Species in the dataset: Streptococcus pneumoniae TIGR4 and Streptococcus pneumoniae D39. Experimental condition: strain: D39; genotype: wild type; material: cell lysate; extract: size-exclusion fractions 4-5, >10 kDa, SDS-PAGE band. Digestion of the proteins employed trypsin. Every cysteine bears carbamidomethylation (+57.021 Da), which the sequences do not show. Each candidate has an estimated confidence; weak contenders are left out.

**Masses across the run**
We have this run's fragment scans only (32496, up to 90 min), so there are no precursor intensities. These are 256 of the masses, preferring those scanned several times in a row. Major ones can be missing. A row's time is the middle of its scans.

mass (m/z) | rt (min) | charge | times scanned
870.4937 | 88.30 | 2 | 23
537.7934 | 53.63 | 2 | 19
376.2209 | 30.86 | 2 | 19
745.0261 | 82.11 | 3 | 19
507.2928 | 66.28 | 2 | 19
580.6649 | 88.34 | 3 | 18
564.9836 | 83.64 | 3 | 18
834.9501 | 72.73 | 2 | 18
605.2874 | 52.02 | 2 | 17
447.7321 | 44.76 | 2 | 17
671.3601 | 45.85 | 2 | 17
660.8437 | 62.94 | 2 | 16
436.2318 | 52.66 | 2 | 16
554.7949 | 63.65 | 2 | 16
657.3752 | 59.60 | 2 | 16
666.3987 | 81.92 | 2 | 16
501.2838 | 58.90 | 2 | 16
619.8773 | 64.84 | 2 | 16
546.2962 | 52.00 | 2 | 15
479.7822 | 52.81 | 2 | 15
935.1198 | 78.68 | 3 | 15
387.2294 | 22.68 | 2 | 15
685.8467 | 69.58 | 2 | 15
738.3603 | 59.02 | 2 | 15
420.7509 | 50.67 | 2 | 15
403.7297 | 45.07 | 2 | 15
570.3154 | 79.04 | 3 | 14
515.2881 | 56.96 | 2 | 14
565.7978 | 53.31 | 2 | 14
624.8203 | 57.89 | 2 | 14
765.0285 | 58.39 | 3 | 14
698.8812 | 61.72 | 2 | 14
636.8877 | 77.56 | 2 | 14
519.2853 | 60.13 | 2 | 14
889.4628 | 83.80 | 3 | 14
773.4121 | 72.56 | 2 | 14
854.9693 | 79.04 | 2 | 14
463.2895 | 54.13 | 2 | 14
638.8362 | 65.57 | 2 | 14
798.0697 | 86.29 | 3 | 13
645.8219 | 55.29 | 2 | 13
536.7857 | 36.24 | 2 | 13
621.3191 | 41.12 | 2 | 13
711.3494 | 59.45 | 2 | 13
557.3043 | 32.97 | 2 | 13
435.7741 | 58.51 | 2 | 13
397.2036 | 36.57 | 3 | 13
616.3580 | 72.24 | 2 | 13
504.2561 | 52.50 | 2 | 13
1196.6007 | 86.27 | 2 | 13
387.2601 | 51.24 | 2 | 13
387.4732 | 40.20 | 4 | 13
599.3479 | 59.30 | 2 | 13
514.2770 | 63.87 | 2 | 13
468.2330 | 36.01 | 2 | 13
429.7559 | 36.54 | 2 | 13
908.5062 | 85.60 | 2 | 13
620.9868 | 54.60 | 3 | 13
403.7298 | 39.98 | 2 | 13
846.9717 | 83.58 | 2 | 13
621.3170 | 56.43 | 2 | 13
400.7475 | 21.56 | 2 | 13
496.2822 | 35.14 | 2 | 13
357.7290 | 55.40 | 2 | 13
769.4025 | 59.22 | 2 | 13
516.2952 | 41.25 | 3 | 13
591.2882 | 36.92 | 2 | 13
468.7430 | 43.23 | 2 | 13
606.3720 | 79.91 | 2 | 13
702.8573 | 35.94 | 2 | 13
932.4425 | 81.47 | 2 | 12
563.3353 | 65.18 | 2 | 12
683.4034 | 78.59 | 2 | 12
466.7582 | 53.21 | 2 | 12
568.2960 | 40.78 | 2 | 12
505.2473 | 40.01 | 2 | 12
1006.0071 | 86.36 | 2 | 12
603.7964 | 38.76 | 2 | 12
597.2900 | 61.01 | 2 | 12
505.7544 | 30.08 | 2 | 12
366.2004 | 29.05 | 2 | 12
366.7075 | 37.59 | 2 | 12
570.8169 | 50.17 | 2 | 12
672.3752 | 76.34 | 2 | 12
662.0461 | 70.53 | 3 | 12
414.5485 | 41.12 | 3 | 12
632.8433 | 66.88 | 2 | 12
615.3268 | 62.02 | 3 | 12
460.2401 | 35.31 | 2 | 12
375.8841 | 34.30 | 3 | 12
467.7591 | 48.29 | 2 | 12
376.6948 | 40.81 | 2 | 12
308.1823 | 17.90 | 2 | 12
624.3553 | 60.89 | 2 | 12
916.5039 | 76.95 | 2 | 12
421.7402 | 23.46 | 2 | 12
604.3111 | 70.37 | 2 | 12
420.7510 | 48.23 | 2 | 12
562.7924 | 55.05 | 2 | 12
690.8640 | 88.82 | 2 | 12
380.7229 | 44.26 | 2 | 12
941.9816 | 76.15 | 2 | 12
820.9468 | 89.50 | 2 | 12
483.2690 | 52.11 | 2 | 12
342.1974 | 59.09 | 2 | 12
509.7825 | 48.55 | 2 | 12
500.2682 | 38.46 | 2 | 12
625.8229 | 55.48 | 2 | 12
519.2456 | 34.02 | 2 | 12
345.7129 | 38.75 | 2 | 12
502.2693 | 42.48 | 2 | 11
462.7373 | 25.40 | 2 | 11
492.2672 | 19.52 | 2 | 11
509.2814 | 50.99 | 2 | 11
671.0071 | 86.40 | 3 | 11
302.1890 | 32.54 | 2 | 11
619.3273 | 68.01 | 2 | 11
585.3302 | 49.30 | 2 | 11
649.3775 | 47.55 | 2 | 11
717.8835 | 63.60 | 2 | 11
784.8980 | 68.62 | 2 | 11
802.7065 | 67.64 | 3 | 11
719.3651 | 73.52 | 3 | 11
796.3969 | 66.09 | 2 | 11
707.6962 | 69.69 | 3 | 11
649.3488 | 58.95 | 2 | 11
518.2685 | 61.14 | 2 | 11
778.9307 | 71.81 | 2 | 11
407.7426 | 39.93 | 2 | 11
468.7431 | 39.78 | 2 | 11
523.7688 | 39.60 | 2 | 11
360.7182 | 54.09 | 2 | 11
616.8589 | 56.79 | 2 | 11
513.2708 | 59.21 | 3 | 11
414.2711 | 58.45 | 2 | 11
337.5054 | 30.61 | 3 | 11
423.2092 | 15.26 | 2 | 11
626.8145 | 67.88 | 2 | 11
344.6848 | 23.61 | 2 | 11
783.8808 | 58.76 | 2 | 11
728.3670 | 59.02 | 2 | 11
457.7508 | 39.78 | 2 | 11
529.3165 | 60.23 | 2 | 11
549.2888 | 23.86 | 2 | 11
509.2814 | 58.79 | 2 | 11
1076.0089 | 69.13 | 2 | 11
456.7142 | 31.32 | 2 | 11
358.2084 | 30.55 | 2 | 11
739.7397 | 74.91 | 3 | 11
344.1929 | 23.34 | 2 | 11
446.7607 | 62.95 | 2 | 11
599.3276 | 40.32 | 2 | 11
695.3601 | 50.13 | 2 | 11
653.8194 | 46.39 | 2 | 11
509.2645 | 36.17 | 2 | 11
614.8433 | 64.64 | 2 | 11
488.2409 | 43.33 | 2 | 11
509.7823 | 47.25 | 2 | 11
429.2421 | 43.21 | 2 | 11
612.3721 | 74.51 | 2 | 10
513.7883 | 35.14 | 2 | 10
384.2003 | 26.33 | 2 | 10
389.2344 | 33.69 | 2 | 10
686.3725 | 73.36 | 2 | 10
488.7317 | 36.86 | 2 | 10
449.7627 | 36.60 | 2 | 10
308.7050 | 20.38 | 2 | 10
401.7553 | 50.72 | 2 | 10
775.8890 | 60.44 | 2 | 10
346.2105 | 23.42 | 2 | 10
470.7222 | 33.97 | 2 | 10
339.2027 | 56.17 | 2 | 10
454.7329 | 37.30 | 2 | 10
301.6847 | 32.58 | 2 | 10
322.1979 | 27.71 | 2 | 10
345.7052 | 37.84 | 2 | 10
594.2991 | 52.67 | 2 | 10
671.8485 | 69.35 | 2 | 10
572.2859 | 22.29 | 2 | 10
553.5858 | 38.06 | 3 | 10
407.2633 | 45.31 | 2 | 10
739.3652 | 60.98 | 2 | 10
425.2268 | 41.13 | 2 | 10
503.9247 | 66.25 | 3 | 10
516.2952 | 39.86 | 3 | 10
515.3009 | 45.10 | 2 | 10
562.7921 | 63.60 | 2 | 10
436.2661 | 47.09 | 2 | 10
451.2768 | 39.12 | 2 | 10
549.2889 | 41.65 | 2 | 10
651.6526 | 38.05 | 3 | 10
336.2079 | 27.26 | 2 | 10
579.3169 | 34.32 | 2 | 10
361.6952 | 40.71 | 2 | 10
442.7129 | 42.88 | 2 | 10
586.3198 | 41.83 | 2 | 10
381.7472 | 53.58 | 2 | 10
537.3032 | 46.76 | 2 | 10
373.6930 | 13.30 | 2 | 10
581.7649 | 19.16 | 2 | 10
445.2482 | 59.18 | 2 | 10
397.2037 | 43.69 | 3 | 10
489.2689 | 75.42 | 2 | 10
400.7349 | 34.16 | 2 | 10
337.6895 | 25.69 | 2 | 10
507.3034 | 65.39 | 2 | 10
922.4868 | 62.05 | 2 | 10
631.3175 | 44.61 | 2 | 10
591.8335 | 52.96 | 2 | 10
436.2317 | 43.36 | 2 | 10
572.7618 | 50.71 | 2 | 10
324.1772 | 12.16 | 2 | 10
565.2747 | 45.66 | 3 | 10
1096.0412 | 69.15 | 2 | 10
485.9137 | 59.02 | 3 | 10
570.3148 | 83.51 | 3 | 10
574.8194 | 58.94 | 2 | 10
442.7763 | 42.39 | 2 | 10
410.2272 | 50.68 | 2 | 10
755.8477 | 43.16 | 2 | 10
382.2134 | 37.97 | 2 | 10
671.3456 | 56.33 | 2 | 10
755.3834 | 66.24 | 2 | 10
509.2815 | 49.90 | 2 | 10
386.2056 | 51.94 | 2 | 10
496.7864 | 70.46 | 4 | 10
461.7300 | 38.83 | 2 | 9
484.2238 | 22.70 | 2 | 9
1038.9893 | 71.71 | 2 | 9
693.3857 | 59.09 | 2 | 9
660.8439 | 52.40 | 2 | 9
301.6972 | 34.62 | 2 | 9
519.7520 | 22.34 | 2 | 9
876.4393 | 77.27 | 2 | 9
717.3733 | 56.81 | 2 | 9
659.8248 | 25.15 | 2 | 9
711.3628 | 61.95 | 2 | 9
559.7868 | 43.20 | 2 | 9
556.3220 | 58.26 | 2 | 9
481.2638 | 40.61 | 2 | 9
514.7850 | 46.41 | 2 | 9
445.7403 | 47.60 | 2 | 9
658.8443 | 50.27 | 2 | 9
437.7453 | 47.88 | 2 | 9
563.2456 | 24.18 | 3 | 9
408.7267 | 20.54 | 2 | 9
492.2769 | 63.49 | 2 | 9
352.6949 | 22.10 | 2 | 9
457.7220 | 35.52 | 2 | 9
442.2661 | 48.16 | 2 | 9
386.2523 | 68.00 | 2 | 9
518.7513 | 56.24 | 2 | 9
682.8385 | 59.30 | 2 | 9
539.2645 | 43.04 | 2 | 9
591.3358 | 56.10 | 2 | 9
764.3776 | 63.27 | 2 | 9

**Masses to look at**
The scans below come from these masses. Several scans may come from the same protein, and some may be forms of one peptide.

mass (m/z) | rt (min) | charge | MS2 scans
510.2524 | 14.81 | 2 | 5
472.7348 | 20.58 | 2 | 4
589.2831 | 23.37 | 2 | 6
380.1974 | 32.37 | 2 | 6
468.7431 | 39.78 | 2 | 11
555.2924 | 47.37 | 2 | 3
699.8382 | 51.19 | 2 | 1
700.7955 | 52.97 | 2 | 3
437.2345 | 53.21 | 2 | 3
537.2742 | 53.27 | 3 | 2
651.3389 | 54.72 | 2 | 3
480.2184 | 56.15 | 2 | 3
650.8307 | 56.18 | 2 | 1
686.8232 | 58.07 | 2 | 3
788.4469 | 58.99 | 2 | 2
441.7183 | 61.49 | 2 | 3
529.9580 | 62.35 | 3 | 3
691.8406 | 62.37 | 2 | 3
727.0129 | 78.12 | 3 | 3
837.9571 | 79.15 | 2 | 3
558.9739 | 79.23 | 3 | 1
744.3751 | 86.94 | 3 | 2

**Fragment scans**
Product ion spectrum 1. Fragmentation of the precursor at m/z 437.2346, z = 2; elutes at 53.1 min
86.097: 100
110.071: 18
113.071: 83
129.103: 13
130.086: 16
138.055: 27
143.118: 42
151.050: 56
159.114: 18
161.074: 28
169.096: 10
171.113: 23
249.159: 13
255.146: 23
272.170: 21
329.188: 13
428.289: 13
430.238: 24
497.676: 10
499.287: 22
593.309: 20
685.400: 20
Peaks accounted for:
* 272.170 = y2 +PR
* 685.400 = y6
* 255.146 = y2-NH3
* 161.074 = a2
* 86.097 = L/I immonium
Peptide candidates: {"GMSVNLPR": 0.90}
From: Peptide chain release factor 3 (prfC, Q04M39)

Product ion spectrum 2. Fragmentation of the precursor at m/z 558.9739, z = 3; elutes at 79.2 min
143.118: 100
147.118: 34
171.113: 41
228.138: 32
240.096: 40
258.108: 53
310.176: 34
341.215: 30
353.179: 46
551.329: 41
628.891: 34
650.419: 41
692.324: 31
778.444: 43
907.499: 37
Peaks accounted for:
* 310.176 = y2 +YK
* 551.329 = y4 +QL
* 778.444 = y7 +GAV
* 907.499 = y8 +E
* 171.113 = b2 +GI
* 143.118 = a2
* 240.096 = int EQ-H2O
* 258.108 = int EQ
Peptide candidates: {"GIEQLVQEGAVQLYK": 0.90}
From: Peptide chain release factor 3 (prfC, Q04M39)

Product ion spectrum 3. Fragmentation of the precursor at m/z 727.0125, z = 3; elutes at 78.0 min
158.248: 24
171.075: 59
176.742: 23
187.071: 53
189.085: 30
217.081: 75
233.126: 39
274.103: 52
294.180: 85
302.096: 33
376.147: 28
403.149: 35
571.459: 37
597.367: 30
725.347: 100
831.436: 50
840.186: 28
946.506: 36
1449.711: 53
Peaks accounted for:
* 294.180 = y2 +FK
* 831.436 = y7
* 1449.711 = y12
* 725.347 = y12++
* 217.081 = b2 +TD
* 274.103 = b3 +G
* 403.149 = b4 +E
* 189.085 = a2
* 187.071 = int GE
* 302.096 = int DGE
* 376.147 = int DPY
Peptide candidates: {"TDGEIVDPYDKDFSGFVFK": 0.90}
From: Peptide chain release factor 3 (prfC, Q04M39)

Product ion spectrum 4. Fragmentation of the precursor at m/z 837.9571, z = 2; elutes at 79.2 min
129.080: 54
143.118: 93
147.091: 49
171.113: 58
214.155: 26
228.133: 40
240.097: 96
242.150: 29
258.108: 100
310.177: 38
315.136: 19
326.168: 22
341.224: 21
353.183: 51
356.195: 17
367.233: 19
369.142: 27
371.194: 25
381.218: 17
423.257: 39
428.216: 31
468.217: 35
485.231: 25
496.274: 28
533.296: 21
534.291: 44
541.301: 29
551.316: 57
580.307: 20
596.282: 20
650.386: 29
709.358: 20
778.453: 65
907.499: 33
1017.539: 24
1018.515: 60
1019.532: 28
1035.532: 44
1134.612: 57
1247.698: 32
Same neutral mass as scan 2, in a different charge state and at about the same time. The peaks in common include that scan's b2, y2, y4, y7 and y8.
Peaks accounted for:
* 310.177 = y2 +YK
* 423.257 = y3 +L
* 551.316 = y4 +Q
* 650.386 = y5 +V
* 778.453 = y7 +GA
* 907.499 = y8 +E
* 1035.532 = y9 +Q
* 1134.612 = y10 +V
* 1247.698 = y11 +L
* 171.113 = b2 +GI
* 428.216 = b4 +EQ
* 541.301 = b5 +L
* 534.291 = y4-NH3
* 381.218 = y7-NH3++
* 1017.539 = y9-H2O
* 1018.515 = y9-NH3
* 143.118 = a2
* 214.155 = int QL-CO
* 228.133 = int VQ
* 240.097 = int EQ-H2O
* 242.150 = int QL
* 258.108 = int EQ
* 353.183 = int IEQ-H2O
* 356.195 = int GAVQ
* 371.194 = int IEQ
Peptide candidates: {"GIEQLVQEGAVQLYK": 0.99}
From: Peptide chain release factor 3 (prfC, Q04M39)

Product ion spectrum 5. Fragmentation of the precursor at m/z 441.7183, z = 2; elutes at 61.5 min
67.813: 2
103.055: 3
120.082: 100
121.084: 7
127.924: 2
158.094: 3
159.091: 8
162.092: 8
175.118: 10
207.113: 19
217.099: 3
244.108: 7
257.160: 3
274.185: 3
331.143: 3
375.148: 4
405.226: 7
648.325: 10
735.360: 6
Peaks accounted for:
* 175.118 = y1 +R
* 274.185 = y2 +V
* 405.226 = y3 +M
* 648.325 = y5 +GW
* 735.360 = y6 +S
* 158.094 = y1-NH3
* 257.160 = y2-NH3
* 217.099 = b2-H2O
* 207.113 = a2
* 244.108 = int GW
* 375.148 = int GWM
* 120.082 = F immonium
* 159.091 = W immonium
* 121.084 = F immonium M+1
Peptide candidates: {"FSGWMVR": 0.99}
From: tRNA uridine(34) hydroxylase (trhO, Q04MY5)

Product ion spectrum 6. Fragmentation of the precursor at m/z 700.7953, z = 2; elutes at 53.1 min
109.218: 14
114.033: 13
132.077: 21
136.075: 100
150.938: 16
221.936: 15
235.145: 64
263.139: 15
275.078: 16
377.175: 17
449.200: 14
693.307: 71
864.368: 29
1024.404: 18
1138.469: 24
Peaks accounted for:
* 449.200 = y3 +CNR
* 693.307 = y5 +PF
* 864.368 = y7 +GN
* 1024.404 = y8 +C
* 1138.469 = y9 +N
* 263.139 = b2 +YV
* 377.175 = b3 +N
* 235.145 = a2
* 275.078 = int NC
* 136.075 = Y immonium
Peptide candidates: {"YVNCGNPFCNR": 0.99}
From: tRNA uridine(34) hydroxylase (trhO, Q04MY5)

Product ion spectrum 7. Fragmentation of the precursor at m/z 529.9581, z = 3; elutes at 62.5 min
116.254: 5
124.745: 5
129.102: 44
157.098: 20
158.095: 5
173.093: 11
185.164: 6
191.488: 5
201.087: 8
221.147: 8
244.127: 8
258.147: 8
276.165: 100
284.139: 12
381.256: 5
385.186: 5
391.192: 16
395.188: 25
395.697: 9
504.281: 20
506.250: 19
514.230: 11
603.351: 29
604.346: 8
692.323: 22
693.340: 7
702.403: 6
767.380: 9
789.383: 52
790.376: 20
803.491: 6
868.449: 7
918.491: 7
Peaks accounted for:
* 276.165 = y2 +TR
* 391.192 = y3 +D
* 504.281 = y4 +L
* 603.351 = y5 +V
* 702.403 = y6 +V
* 918.491 = y8 +DT
* 201.087 = b2 +EA
* 158.095 = y1-NH3
* 244.127 = y4-NH3++
* 767.380 = b7-H2O
* 868.449 = b8-H2O
* 173.093 = a2
Peptide candidates: {"EALLDKDTVVLDTR": 0.99}
From: tRNA uridine(34) hydroxylase (trhO, Q04MY5)

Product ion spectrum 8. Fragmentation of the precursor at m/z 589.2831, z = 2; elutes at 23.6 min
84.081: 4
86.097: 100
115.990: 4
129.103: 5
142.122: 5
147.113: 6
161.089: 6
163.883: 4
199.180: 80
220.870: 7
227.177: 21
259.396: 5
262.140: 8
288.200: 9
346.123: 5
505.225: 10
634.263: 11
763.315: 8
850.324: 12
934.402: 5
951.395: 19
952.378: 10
Peaks accounted for:
* 147.113 = y1 +K
* 262.140 = y2 +D
* 505.225 = y4 +NE
* 634.263 = y5 +E
* 763.315 = y6 +E
* 951.395 = y8 +TS
* 227.177 = b2 +IL
* 129.103 = y1-H2O
* 199.180 = a2
* 346.123 = int SEE
* 84.081 = K-NH3 immonium
* 86.097 = L/I immonium
Peptide candidates: {"ILTSEENEDK": 0.99}
From: tRNA uridine(34) hydroxylase (trhO, Q04MY5)

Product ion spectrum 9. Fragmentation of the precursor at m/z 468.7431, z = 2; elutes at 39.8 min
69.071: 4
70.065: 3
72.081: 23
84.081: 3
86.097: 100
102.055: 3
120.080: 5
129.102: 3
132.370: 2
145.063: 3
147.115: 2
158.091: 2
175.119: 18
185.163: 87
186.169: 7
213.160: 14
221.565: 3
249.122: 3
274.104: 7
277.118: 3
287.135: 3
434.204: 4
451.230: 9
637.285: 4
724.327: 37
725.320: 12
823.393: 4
Peaks accounted for:
* 175.119 = y1 +R
* 451.230 = y3 +FE
* 724.327 = y6 +SGE
* 823.393 = y7 +V
* 213.160 = b2 +IV
* 158.091 = y1-NH3
* 287.135 = y2-NH3
* 434.204 = y3-NH3
* 185.163 = a2
* 249.122 = int EF-CO
* 274.104 = int SGE
* 277.118 = int EF
* 72.081 = V immonium
* 86.097 = L/I immonium
* 102.055 = E immonium
* 120.080 = F immonium
Peptide candidates: {"IVSGEFER": 0.99}
From: Peptide chain release factor 3 (prfC, Q04M39)

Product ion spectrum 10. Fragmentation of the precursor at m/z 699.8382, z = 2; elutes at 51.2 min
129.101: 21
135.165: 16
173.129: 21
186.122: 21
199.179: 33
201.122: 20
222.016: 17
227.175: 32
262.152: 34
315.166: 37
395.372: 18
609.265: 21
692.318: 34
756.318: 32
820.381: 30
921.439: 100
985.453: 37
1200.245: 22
Peaks accounted for:
* 262.152 = y2 +SR
* 609.265 = y5 +M(ox)AE
* 985.453 = y8 +TQF
* 201.122 = b2 +LS
* 315.166 = b3 +N
* 921.439 = y8-CH4SO
* 173.129 = a2
Peptide candidates: {"LSNVTQFM(ox)AESR": 0.90}
From: Peptide chain release factor 3 (prfC, Q04M39)

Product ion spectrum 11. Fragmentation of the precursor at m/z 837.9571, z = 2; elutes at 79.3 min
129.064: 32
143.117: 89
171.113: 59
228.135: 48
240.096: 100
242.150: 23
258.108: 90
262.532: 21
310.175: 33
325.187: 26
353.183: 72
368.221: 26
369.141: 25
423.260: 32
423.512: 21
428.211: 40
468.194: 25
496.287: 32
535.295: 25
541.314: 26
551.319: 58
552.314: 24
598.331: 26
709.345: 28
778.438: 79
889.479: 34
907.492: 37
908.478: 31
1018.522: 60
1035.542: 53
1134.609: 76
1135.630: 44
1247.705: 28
Same precursor as scan 4 and at about the same time. Recurring here: scan 4's y2, y3, y4, y7, y8, y9, y10 and y11.
Peaks accounted for:
* 310.175 = y2 +YK
* 423.260 = y3 +L
* 551.319 = y4 +Q
* 778.438 = y7 +GAV
* 907.492 = y8 +E
* 1035.542 = y9 +Q
* 1134.609 = y10 +V
* 1247.705 = y11 +L
* 171.113 = b2 +GI
* 428.211 = b4 +EQ
* 889.479 = y8-H2O
* 1018.522 = y9-NH3
* 143.117 = a2
* 228.135 = int VQ
* 240.096 = int EQ-H2O
* 242.150 = int QL
* 258.108 = int EQ
Peptide candidates: {"GIEQLVQEGAVQLYK": 0.99}
From: Peptide chain release factor 3 (prfC, Q04M39)

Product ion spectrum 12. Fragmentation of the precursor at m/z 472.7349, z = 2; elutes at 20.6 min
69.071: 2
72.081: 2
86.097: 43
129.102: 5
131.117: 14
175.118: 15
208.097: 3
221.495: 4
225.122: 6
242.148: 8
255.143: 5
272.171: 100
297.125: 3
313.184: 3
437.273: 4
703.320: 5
Peaks accounted for:
* 175.118 = y1 +R
* 272.171 = y2 +P
* 703.320 = y6
* 242.148 = b2 +IQ
* 313.184 = b3 +A
* 255.143 = y2-NH3
* 225.122 = b2-NH3
* 86.097 = L/I immonium
Peptide candidates: {"IQANMDPR": 0.99}
From: Peptide chain release factor 3 (prfC, Q04M39)

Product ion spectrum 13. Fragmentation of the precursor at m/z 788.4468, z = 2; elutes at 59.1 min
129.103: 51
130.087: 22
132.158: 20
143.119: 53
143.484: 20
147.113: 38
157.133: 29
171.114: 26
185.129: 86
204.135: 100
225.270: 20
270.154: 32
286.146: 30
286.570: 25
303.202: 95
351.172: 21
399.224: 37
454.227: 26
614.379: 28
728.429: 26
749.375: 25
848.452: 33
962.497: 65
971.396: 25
Peaks accounted for:
* 147.113 = y1 +K
* 204.135 = y2 +G
* 303.202 = y3 +V
* 614.379 = y6 +PTI
* 728.429 = y7 +N
* 185.129 = b2 +IA
* 399.224 = b4 +VD
* 848.452 = b8
* 962.497 = b9 +N
* 129.103 = y1-H2O
* 130.087 = y1-NH3
* 157.133 = a2
* 143.119 = int AV-CO
* 171.114 = int AV
Peptide candidates: {"IAVDVNHVNPTIVGK": 0.99}
From: tRNA uridine(34) hydroxylase (trhO, Q04MY5)

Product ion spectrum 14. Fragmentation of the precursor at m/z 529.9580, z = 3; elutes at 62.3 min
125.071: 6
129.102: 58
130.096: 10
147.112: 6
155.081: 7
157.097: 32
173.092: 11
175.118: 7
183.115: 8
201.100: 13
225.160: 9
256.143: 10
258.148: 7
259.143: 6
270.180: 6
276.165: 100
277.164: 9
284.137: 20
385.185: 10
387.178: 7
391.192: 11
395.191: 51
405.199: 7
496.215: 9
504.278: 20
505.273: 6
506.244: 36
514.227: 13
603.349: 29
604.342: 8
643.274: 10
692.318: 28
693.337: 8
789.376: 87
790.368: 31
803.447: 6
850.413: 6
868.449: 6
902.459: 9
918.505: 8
The same precursor as scan 7 and at about the same time. Shared peaks include scan 7's y2, y3, y4, y5 and y8.
Peaks accounted for:
* 175.118 = y1 +R
* 276.165 = y2 +T
* 391.192 = y3 +D
* 504.278 = y4 +L
* 603.349 = y5 +V
* 803.447 = y7 +TV
* 918.505 = y8 +D
* 259.143 = y2-NH3
* 868.449 = b8-H2O
* 173.092 = a2
Peptide candidates: {"EALLDKDTVVLDTR": 0.99}
From: tRNA uridine(34) hydroxylase (trhO, Q04MY5)
Probably co-isolated: GVLPWTEEK [z=2] - y1 147.112, b2 157.097, b3 270.180, y3 405.199, y4 506.244, y5 692.318, y6 789.376, y7 902.459

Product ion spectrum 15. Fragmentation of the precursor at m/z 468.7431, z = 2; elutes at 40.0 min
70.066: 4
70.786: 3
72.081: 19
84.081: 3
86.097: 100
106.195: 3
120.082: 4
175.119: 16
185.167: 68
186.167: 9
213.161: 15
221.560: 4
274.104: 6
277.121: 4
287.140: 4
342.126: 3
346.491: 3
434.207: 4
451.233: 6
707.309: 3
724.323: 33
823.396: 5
The same precursor as scan 9 and at about the same time. Recurring here: scan 9's b2, y1, y3, y6 and y7.
Peaks accounted for:
* 175.119 = y1 +R
* 451.233 = y3 +FE
* 724.323 = y6 +SGE
* 823.396 = y7 +V
* 213.161 = b2 +IV
* 287.140 = y2-NH3
* 434.207 = y3-NH3
* 707.309 = y6-NH3
* 185.167 = a2
* 274.104 = int SGE
* 277.121 = int EF
* 72.081 = V immonium
* 86.097 = L/I immonium
* 120.082 = F immonium
Peptide candidates: {"IVSGEFER": 0.99}
From: Peptide chain release factor 3 (prfC, Q04M39)

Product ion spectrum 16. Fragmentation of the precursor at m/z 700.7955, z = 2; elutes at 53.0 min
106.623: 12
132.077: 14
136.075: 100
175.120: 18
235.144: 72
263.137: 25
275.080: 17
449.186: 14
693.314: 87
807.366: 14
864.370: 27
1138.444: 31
The same precursor as scan 6 and at about the same time. Recurring here: that scan's b2, y5, y7 and y9.
Peaks accounted for:
* 175.120 = y1 +R
* 449.186 = y3 +CN
* 693.314 = y5 +PF
* 807.366 = y6 +N
* 864.370 = y7 +G
* 1138.444 = y9 +NC
* 263.137 = b2 +YV
* 235.144 = a2
* 275.080 = int NC
* 136.075 = Y immonium
Peptide candidates: {"YVNCGNPFCNR": 0.99}
From: tRNA uridine(34) hydroxylase (trhO, Q04MY5)

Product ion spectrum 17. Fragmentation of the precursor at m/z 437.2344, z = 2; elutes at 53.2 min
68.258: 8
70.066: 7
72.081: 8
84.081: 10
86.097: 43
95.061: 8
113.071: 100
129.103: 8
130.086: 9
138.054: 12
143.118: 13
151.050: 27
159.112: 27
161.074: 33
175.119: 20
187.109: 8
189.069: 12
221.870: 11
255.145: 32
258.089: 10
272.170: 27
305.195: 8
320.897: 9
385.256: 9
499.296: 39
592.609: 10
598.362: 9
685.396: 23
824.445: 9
Peaks accounted for:
* 175.119 = y1 +R
* 272.170 = y2 +P
* 385.256 = y3 +L
* 499.296 = y4 +N
* 598.362 = y5 +V
* 685.396 = y6 +S
* 189.069 = b2 +GM
* 255.145 = y2-NH3
* 258.089 = b3-H2O
* 161.074 = a2
* 159.112 = int SV-CO
* 187.109 = int SV
* 70.066 = P immonium
* 72.081 = V immonium
* 86.097 = L/I immonium
Peptide candidates: {"GMSVNLPR": 0.99}
From: Peptide chain release factor 3 (prfC, Q04M39)

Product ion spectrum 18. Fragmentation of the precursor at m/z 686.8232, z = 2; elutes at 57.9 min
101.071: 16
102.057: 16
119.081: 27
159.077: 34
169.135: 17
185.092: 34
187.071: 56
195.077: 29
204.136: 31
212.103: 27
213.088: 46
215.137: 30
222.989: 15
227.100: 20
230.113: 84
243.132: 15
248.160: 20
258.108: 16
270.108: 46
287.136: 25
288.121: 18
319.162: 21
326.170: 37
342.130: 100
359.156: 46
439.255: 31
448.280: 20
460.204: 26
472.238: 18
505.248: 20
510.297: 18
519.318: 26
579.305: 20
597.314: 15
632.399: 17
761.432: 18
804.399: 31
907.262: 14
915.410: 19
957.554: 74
Peaks accounted for:
* 204.136 = y2 +GK
* 319.162 = y3 +D
* 505.248 = y4 +W
* 804.399 = y7 +GEL
* 213.088 = b2 +DP
* 342.130 = b3 +E
* 915.410 = y8-NH3
* 195.077 = b2-H2O
* 185.092 = a2
* 101.071 = Q immonium
* 102.057 = E immonium
Peptide candidates: {"DPEVQGELWDGK": 0.99}
From: tRNA uridine(34) hydroxylase (trhO, Q04MY5)

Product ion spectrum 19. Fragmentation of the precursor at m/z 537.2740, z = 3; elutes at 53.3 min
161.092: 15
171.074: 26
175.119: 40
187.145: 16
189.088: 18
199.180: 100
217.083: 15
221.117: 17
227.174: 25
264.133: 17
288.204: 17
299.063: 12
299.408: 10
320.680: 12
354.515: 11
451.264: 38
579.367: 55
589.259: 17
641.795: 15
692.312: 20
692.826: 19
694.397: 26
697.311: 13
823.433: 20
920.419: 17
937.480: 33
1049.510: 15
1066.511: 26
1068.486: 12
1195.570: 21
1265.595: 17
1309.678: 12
Relative to scan 8, this peptide measures about 432.25 Da heavier. The peaks in common include that scan's b2. Moved by the same mass: scan 8's y1 to 579.367 (y4 here), y2 to 694.397 (y5 here), y4 to 937.480 (y7 here), y5 to 1066.511 (y8 here), y6 to 1195.570 (y9 here).
Peaks accounted for:
* 175.119 = y1 +R
* 288.204 = y2 +L
* 451.264 = y3 +Y
* 579.367 = y4 +K
* 694.397 = y5 +D
* 823.433 = y6 +E
* 937.480 = y7 +N
* 1066.511 = y8 +E
* 1195.570 = y9 +E
* 641.795 = y10++ +S
* 692.312 = y11++ +T
* 227.174 = b2 +IL
* 1049.510 = y8-NH3
* 199.180 = a2
* 161.092 = int TS-CO
* 189.088 = int TS
* 217.083 = int SE
Peptide candidates: {"ILTSEENEDKYLR": 0.99}
From: tRNA uridine(34) hydroxylase (trhO, Q04MY5)

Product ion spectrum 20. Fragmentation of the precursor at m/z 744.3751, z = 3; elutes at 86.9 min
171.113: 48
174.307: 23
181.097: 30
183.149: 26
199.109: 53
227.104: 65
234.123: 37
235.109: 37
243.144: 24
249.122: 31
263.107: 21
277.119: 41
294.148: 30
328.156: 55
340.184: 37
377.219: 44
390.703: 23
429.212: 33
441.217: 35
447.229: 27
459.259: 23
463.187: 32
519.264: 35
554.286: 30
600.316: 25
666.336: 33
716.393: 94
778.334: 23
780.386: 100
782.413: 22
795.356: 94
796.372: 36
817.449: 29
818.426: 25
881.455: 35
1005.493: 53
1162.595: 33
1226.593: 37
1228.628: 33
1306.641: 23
Peaks accounted for:
* 294.148 = y2 +M(ox)K
* 441.217 = y3 +F
* 780.386 = y6 +PEI
* 390.703 = y6++
* 881.455 = y7 +T
* 1226.593 = y10 +PTF
* 243.144 = b2 +NK
* 519.264 = b4 +FE
* 666.336 = b5 +F
* 795.356 = b6 +E
* 1005.493 = b8 +PL
* 277.119 = y2-NH3
* 377.219 = y3-CH4SO
* 716.393 = y6-CH4SO
* 817.449 = y7-CH4SO
* 778.334 = b6-NH3
* 340.184 = int EPL
* 459.259 = int LPTF
Peptide candidates: {"NKFEFEPLPTFTPEIFM(ox)K": 0.99}
From: Peptide chain release factor 3 (prfC, Q04M39)

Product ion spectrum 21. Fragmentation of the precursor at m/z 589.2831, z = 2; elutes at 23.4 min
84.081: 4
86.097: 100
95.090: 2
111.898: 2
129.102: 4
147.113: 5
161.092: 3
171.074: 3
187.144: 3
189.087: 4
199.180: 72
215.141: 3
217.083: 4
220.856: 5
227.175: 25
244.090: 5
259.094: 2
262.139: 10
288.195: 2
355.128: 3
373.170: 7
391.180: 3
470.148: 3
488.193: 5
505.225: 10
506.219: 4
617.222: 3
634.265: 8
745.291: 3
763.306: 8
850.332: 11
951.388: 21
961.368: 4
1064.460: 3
Same precursor as scan 8 and at about the same time. The peaks in common include scan 8's b2, y1, y2, y4, y5, y6 and y8.
Peaks accounted for:
* 147.113 = y1 +K
* 262.139 = y2 +D
* 391.180 = y3 +E
* 505.225 = y4 +N
* 634.265 = y5 +E
* 763.306 = y6 +E
* 850.332 = y7 +S
* 951.388 = y8 +T
* 1064.460 = y9 +L
* 227.175 = b2 +IL
* 129.102 = y1-H2O
* 373.170 = y3-H2O
* 488.193 = y4-NH3
* 745.291 = y6-H2O
* 199.180 = a2
* 161.092 = int TS-CO
* 171.074 = int TS-H2O
* 189.087 = int TS
* 217.083 = int SE
* 244.090 = int EN
* 259.094 = int EE
* 84.081 = K-NH3 immonium
* 86.097 = L/I immonium
Peptide candidates: {"ILTSEENEDK": 0.99}
From: tRNA uridine(34) hydroxylase (trhO, Q04MY5)

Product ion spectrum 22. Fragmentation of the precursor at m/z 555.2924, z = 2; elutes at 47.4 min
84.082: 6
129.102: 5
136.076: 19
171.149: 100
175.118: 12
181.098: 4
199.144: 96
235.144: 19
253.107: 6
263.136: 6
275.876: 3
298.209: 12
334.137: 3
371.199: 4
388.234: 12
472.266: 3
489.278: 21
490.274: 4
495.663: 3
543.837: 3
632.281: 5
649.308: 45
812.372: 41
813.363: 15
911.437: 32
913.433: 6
Peaks accounted for:
* 175.118 = y1 +R
* 388.234 = y4 +GGV
* 489.278 = y5 +T
* 649.308 = y6 +C
* 812.372 = y7 +Y
* 911.437 = y8 +V
* 199.144 = b2 +VV
* 298.209 = b3 +V
* 371.199 = y4-NH3
* 632.281 = y6-NH3
* 171.149 = a2
* 235.144 = int VY-CO
* 263.136 = int VY
* 136.076 = Y immonium
Peptide candidates: {"VVVYCTGGVR": 0.99}
From: tRNA uridine(34) hydroxylase (trhO, Q04MY5)

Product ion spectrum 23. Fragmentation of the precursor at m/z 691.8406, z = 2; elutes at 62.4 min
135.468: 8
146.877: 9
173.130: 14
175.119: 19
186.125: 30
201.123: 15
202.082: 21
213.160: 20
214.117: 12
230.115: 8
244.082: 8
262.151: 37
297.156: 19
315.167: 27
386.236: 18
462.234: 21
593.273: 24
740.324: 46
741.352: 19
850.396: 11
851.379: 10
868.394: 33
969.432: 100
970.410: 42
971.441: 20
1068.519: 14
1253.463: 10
Against scan 10, the neutral mass is about 16.00 Da lighter. Shared peaks include that scan's b2, b3 and y2. Moved by the same mass: scan 10's y5 to 593.273.
Peaks accounted for:
* 175.119 = y1 +R
* 262.151 = y2 +S
* 462.234 = y4 +AE
* 593.273 = y5 +M
* 868.394 = y7 +QF
* 969.432 = y8 +T
* 1068.519 = y9 +V
* 201.123 = b2 +LS
* 315.167 = b3 +N
* 850.396 = y7-H2O
* 851.379 = y7-NH3
* 297.156 = b3-H2O
* 173.130 = a2
* 202.082 = int SN
* 230.115 = int TQ
Peptide candidates: {"LSNVTQFMAESR": 0.99}
From: Peptide chain release factor 3 (prfC, Q04M39)

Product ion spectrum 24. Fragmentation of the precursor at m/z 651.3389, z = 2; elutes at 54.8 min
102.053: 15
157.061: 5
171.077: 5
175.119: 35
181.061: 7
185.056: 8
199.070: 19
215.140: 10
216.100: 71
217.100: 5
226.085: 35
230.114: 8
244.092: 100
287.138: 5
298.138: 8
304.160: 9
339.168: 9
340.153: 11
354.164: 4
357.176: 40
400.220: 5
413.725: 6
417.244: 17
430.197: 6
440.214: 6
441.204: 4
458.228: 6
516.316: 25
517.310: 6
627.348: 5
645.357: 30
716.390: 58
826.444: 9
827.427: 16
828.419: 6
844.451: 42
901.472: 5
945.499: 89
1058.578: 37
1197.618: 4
Peaks accounted for:
* 175.119 = y1 +R
* 304.160 = y2 +E
* 417.244 = y3 +I
* 516.316 = y4 +V
* 645.357 = y5 +E
* 716.390 = y6 +A
* 844.451 = y7 +Q
* 945.499 = y8 +T
* 1058.578 = y9 +L
* 244.092 = b2 +NE
* 357.176 = b3 +L
* 458.228 = b4 +T
* 400.220 = y3-NH3
* 627.348 = y5-H2O
* 826.444 = y7-H2O
* 827.427 = y7-NH3
* 413.725 = y7-H2O++
* 339.168 = b3-H2O
* 340.153 = b3-NH3
* 440.214 = b4-H2O
* 216.100 = a2
* 215.140 = int LT
* 230.114 = int TQ
Peptide candidates: {"NELTQAEVIER": 0.99}
From: tRNA uridine(34) hydroxylase (trhO, Q04MY5)

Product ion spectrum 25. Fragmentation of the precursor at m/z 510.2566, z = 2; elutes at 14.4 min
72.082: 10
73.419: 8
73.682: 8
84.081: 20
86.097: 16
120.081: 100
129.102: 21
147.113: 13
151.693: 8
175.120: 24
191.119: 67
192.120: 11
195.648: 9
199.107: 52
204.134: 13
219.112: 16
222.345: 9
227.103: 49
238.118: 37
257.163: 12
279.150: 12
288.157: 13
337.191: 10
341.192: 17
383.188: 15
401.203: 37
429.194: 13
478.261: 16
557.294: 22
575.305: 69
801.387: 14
Peaks accounted for:
* 147.113 = y1 +K
* 341.192 = y3 +GH
* 478.261 = y4 +H
* 575.305 = y5 +P
* 288.157 = y5++
* 801.387 = y7 +PE
* 401.203 = y7++
* 219.112 = b2 +FA
* 129.102 = y1-H2O
* 191.119 = a2
* 199.107 = int PE-CO
* 227.103 = int PE
* 84.081 = K-NH3 immonium
* 120.081 = F immonium
Peptide candidates: {"FAPEPHGHK": 0.99}
From: Peptide chain release factor 3 (prfC, Q04M39)

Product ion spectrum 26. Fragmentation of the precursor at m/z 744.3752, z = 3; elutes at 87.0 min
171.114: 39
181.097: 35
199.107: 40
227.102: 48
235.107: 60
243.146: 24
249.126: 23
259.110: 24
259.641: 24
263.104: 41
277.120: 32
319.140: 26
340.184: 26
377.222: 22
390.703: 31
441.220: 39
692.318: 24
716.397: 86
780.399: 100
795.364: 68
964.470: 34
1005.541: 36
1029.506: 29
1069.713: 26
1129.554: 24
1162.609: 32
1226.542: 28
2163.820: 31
Same precursor as scan 20 and at about the same time. Shared peaks include scan 20's b2, b6, y3, y6 and y6++.
Peaks accounted for:
* 441.220 = y3 +FM(ox)K
* 780.399 = y6 +PEI
* 390.703 = y6++
* 1129.554 = y9 +TFT
* 243.146 = b2 +NK
* 795.364 = b6
* 277.120 = y2-NH3
* 377.222 = y3-CH4SO
* 716.397 = y6-CH4SO
Peptide candidates: {"NKFEFEPLPTFTPEIFM(ox)K": 0.90}
From: Peptide chain release factor 3 (prfC, Q04M39)

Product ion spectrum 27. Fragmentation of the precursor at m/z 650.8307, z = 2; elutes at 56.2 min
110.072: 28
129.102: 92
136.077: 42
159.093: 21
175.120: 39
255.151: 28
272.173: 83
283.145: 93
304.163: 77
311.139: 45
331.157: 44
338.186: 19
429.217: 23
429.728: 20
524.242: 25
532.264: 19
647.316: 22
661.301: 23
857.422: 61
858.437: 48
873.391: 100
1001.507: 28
Peaks accounted for:
* 175.120 = y1 +R
* 304.163 = y2 +E
* 532.264 = y4 +LD
* 873.391 = y7 +PED
* 1001.507 = y8 +K
* 272.173 = a2
* 159.093 = W immonium
Peptide candidates: {"WIKPEDLDER": 0.90}
From: Peptide chain release factor 3 (prfC, Q04M39)

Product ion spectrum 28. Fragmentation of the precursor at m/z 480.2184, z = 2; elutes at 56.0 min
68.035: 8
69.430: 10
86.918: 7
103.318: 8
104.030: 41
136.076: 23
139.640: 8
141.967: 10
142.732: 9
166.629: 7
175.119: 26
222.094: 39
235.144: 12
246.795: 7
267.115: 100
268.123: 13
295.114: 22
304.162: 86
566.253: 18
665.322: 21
Peaks accounted for:
* 175.119 = y1 +R
* 304.162 = y2 +E
* 566.253 = y4 +FD
* 665.322 = y5 +V
* 295.114 = b2 +MY
* 267.115 = a2
* 136.076 = Y immonium
Peptide candidates: {"MYVFDER": 0.99}
From: tRNA uridine(34) hydroxylase (trhO, Q04MY5)

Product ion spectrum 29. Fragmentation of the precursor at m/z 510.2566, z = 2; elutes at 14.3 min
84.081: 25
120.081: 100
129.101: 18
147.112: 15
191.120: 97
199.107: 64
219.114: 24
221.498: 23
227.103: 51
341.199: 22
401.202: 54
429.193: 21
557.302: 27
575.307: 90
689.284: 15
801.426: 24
Same precursor as scan 25 and at about the same time. Shared peaks include scan 25's b2, y1, y3, y5 and y7++.
Peaks accounted for:
* 147.112 = y1 +K
* 341.199 = y3 +GH
* 575.307 = y5 +PH
* 401.202 = y7++ +PE
* 219.114 = b2 +FA
* 129.101 = y1-H2O
* 191.120 = a2
* 199.107 = int PE-CO
* 227.103 = int PE
* 84.081 = K-NH3 immonium
* 120.081 = F immonium
Peptide candidates: {"FAPEPHGHK": 0.98}
From: Peptide chain release factor 3 (prfC, Q04M39)

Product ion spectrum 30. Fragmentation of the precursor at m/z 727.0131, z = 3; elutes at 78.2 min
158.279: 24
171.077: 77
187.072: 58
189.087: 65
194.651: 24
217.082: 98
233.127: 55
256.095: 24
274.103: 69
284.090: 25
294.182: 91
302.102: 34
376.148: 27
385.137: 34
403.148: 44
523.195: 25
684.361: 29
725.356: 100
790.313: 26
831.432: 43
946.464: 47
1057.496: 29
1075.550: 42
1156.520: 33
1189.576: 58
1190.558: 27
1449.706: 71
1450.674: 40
Same precursor as scan 3 and at about the same time. Shared peaks include scan 3's b2, b3, b4, y2, y7, y12 and y12++.
Peaks accounted for:
* 294.182 = y2 +FK
* 684.361 = y6
* 831.432 = y7 +F
* 946.464 = y8 +D
* 1189.576 = y10 +DK
* 1449.706 = y12 +PY
* 725.356 = y12++
* 217.082 = b2 +TD
* 274.103 = b3 +G
* 403.148 = b4 +E
* 256.095 = b3-H2O
* 385.137 = b4-H2O
* 189.087 = a2
* 187.072 = int GE
* 376.148 = int DPY
Peptide candidates: {"TDGEIVDPYDKDFSGFVFK": 0.99}
From: Peptide chain release factor 3 (prfC, Q04M39)

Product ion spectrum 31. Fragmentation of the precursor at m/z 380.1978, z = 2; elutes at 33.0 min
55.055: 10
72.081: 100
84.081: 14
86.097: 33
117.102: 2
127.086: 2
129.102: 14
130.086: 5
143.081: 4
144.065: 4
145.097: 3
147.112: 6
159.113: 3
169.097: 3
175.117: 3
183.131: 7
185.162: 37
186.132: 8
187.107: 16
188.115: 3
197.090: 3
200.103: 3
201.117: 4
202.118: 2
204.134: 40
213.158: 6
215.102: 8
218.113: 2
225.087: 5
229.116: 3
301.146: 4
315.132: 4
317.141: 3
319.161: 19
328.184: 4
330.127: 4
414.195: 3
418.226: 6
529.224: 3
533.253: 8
Peaks accounted for: no assignments
Peptide candidates: no peptide assigned

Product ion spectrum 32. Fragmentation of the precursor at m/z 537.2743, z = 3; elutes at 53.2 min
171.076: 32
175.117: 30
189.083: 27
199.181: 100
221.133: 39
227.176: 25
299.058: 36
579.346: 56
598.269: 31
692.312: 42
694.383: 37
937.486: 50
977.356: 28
The same precursor as scan 19 and at about the same time. Shared peaks include scan 19's b2, y1, y5, y7 and y11++.
Peaks accounted for:
* 175.117 = y1 +R
* 579.346 = y4 +KYL
* 694.383 = y5 +D
* 937.486 = y7 +NE
* 598.269 = y9++ +EE
* 692.312 = y11++ +TS
* 227.176 = b2 +IL
* 199.181 = a2
Peptide candidates: {"ILTSEENEDKYLR": 0.90}
From: tRNA uridine(34) hydroxylase (trhO, Q04MY5)

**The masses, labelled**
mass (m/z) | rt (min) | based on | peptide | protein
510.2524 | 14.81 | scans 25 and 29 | FAPEPHGHK | prfC
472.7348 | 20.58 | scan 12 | IQANMDPR | prfC
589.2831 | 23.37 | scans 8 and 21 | ILTSEENEDK | trhO
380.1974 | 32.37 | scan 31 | unlabelled | -
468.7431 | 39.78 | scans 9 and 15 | IVSGEFER | prfC
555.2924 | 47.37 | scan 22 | VVVYCTGGVR | trhO
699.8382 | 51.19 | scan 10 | LSNVTQFM(ox)AESR | prfC
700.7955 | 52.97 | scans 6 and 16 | YVNCGNPFCNR | trhO
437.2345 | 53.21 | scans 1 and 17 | GMSVNLPR | prfC
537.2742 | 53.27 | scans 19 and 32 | ILTSEENEDKYLR | trhO
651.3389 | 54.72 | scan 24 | NELTQAEVIER | trhO
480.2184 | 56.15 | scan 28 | MYVFDER | trhO
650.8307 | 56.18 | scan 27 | WIKPEDLDER | prfC
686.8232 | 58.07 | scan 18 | DPEVQGELWDGK | trhO
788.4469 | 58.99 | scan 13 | IAVDVNHVNPTIVGK | trhO
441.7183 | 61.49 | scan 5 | FSGWMVR | trhO
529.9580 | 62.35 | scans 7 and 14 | EALLDKDTVVLDTR | trhO
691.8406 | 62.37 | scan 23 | LSNVTQFMAESR | prfC
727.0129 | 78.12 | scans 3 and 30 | TDGEIVDPYDKDFSGFVFK | prfC
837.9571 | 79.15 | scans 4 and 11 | GIEQLVQEGAVQLYK | prfC
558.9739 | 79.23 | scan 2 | GIEQLVQEGAVQLYK | prfC
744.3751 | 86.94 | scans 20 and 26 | NKFEFEPLPTFTPEIFM(ox)K | prfC

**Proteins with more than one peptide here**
- Scans 1, 2, 3, 4, 9, 10, 11, 12, 15, 17, 20, 23, 25, 26, 27, 29 and 30: 9 peptides of Peptide chain release factor 3 (prfC, Q04M39). These scans cover residues 263-271, 273-299, 309-324, 331-342, 373-390, 405-419 and 463-472 of its 514 residues.
- Scans 5, 6, 7, 8, 13, 14, 16, 18, 19, 21, 22, 24, 28 and 32: 10 peptides of tRNA uridine(34) hydroxylase (trhO, Q04MY5). These scans cover residues 127-140, 180-189, 193-199, 218-251, 262-272, 274-286 and 304-314 of its 328 residues.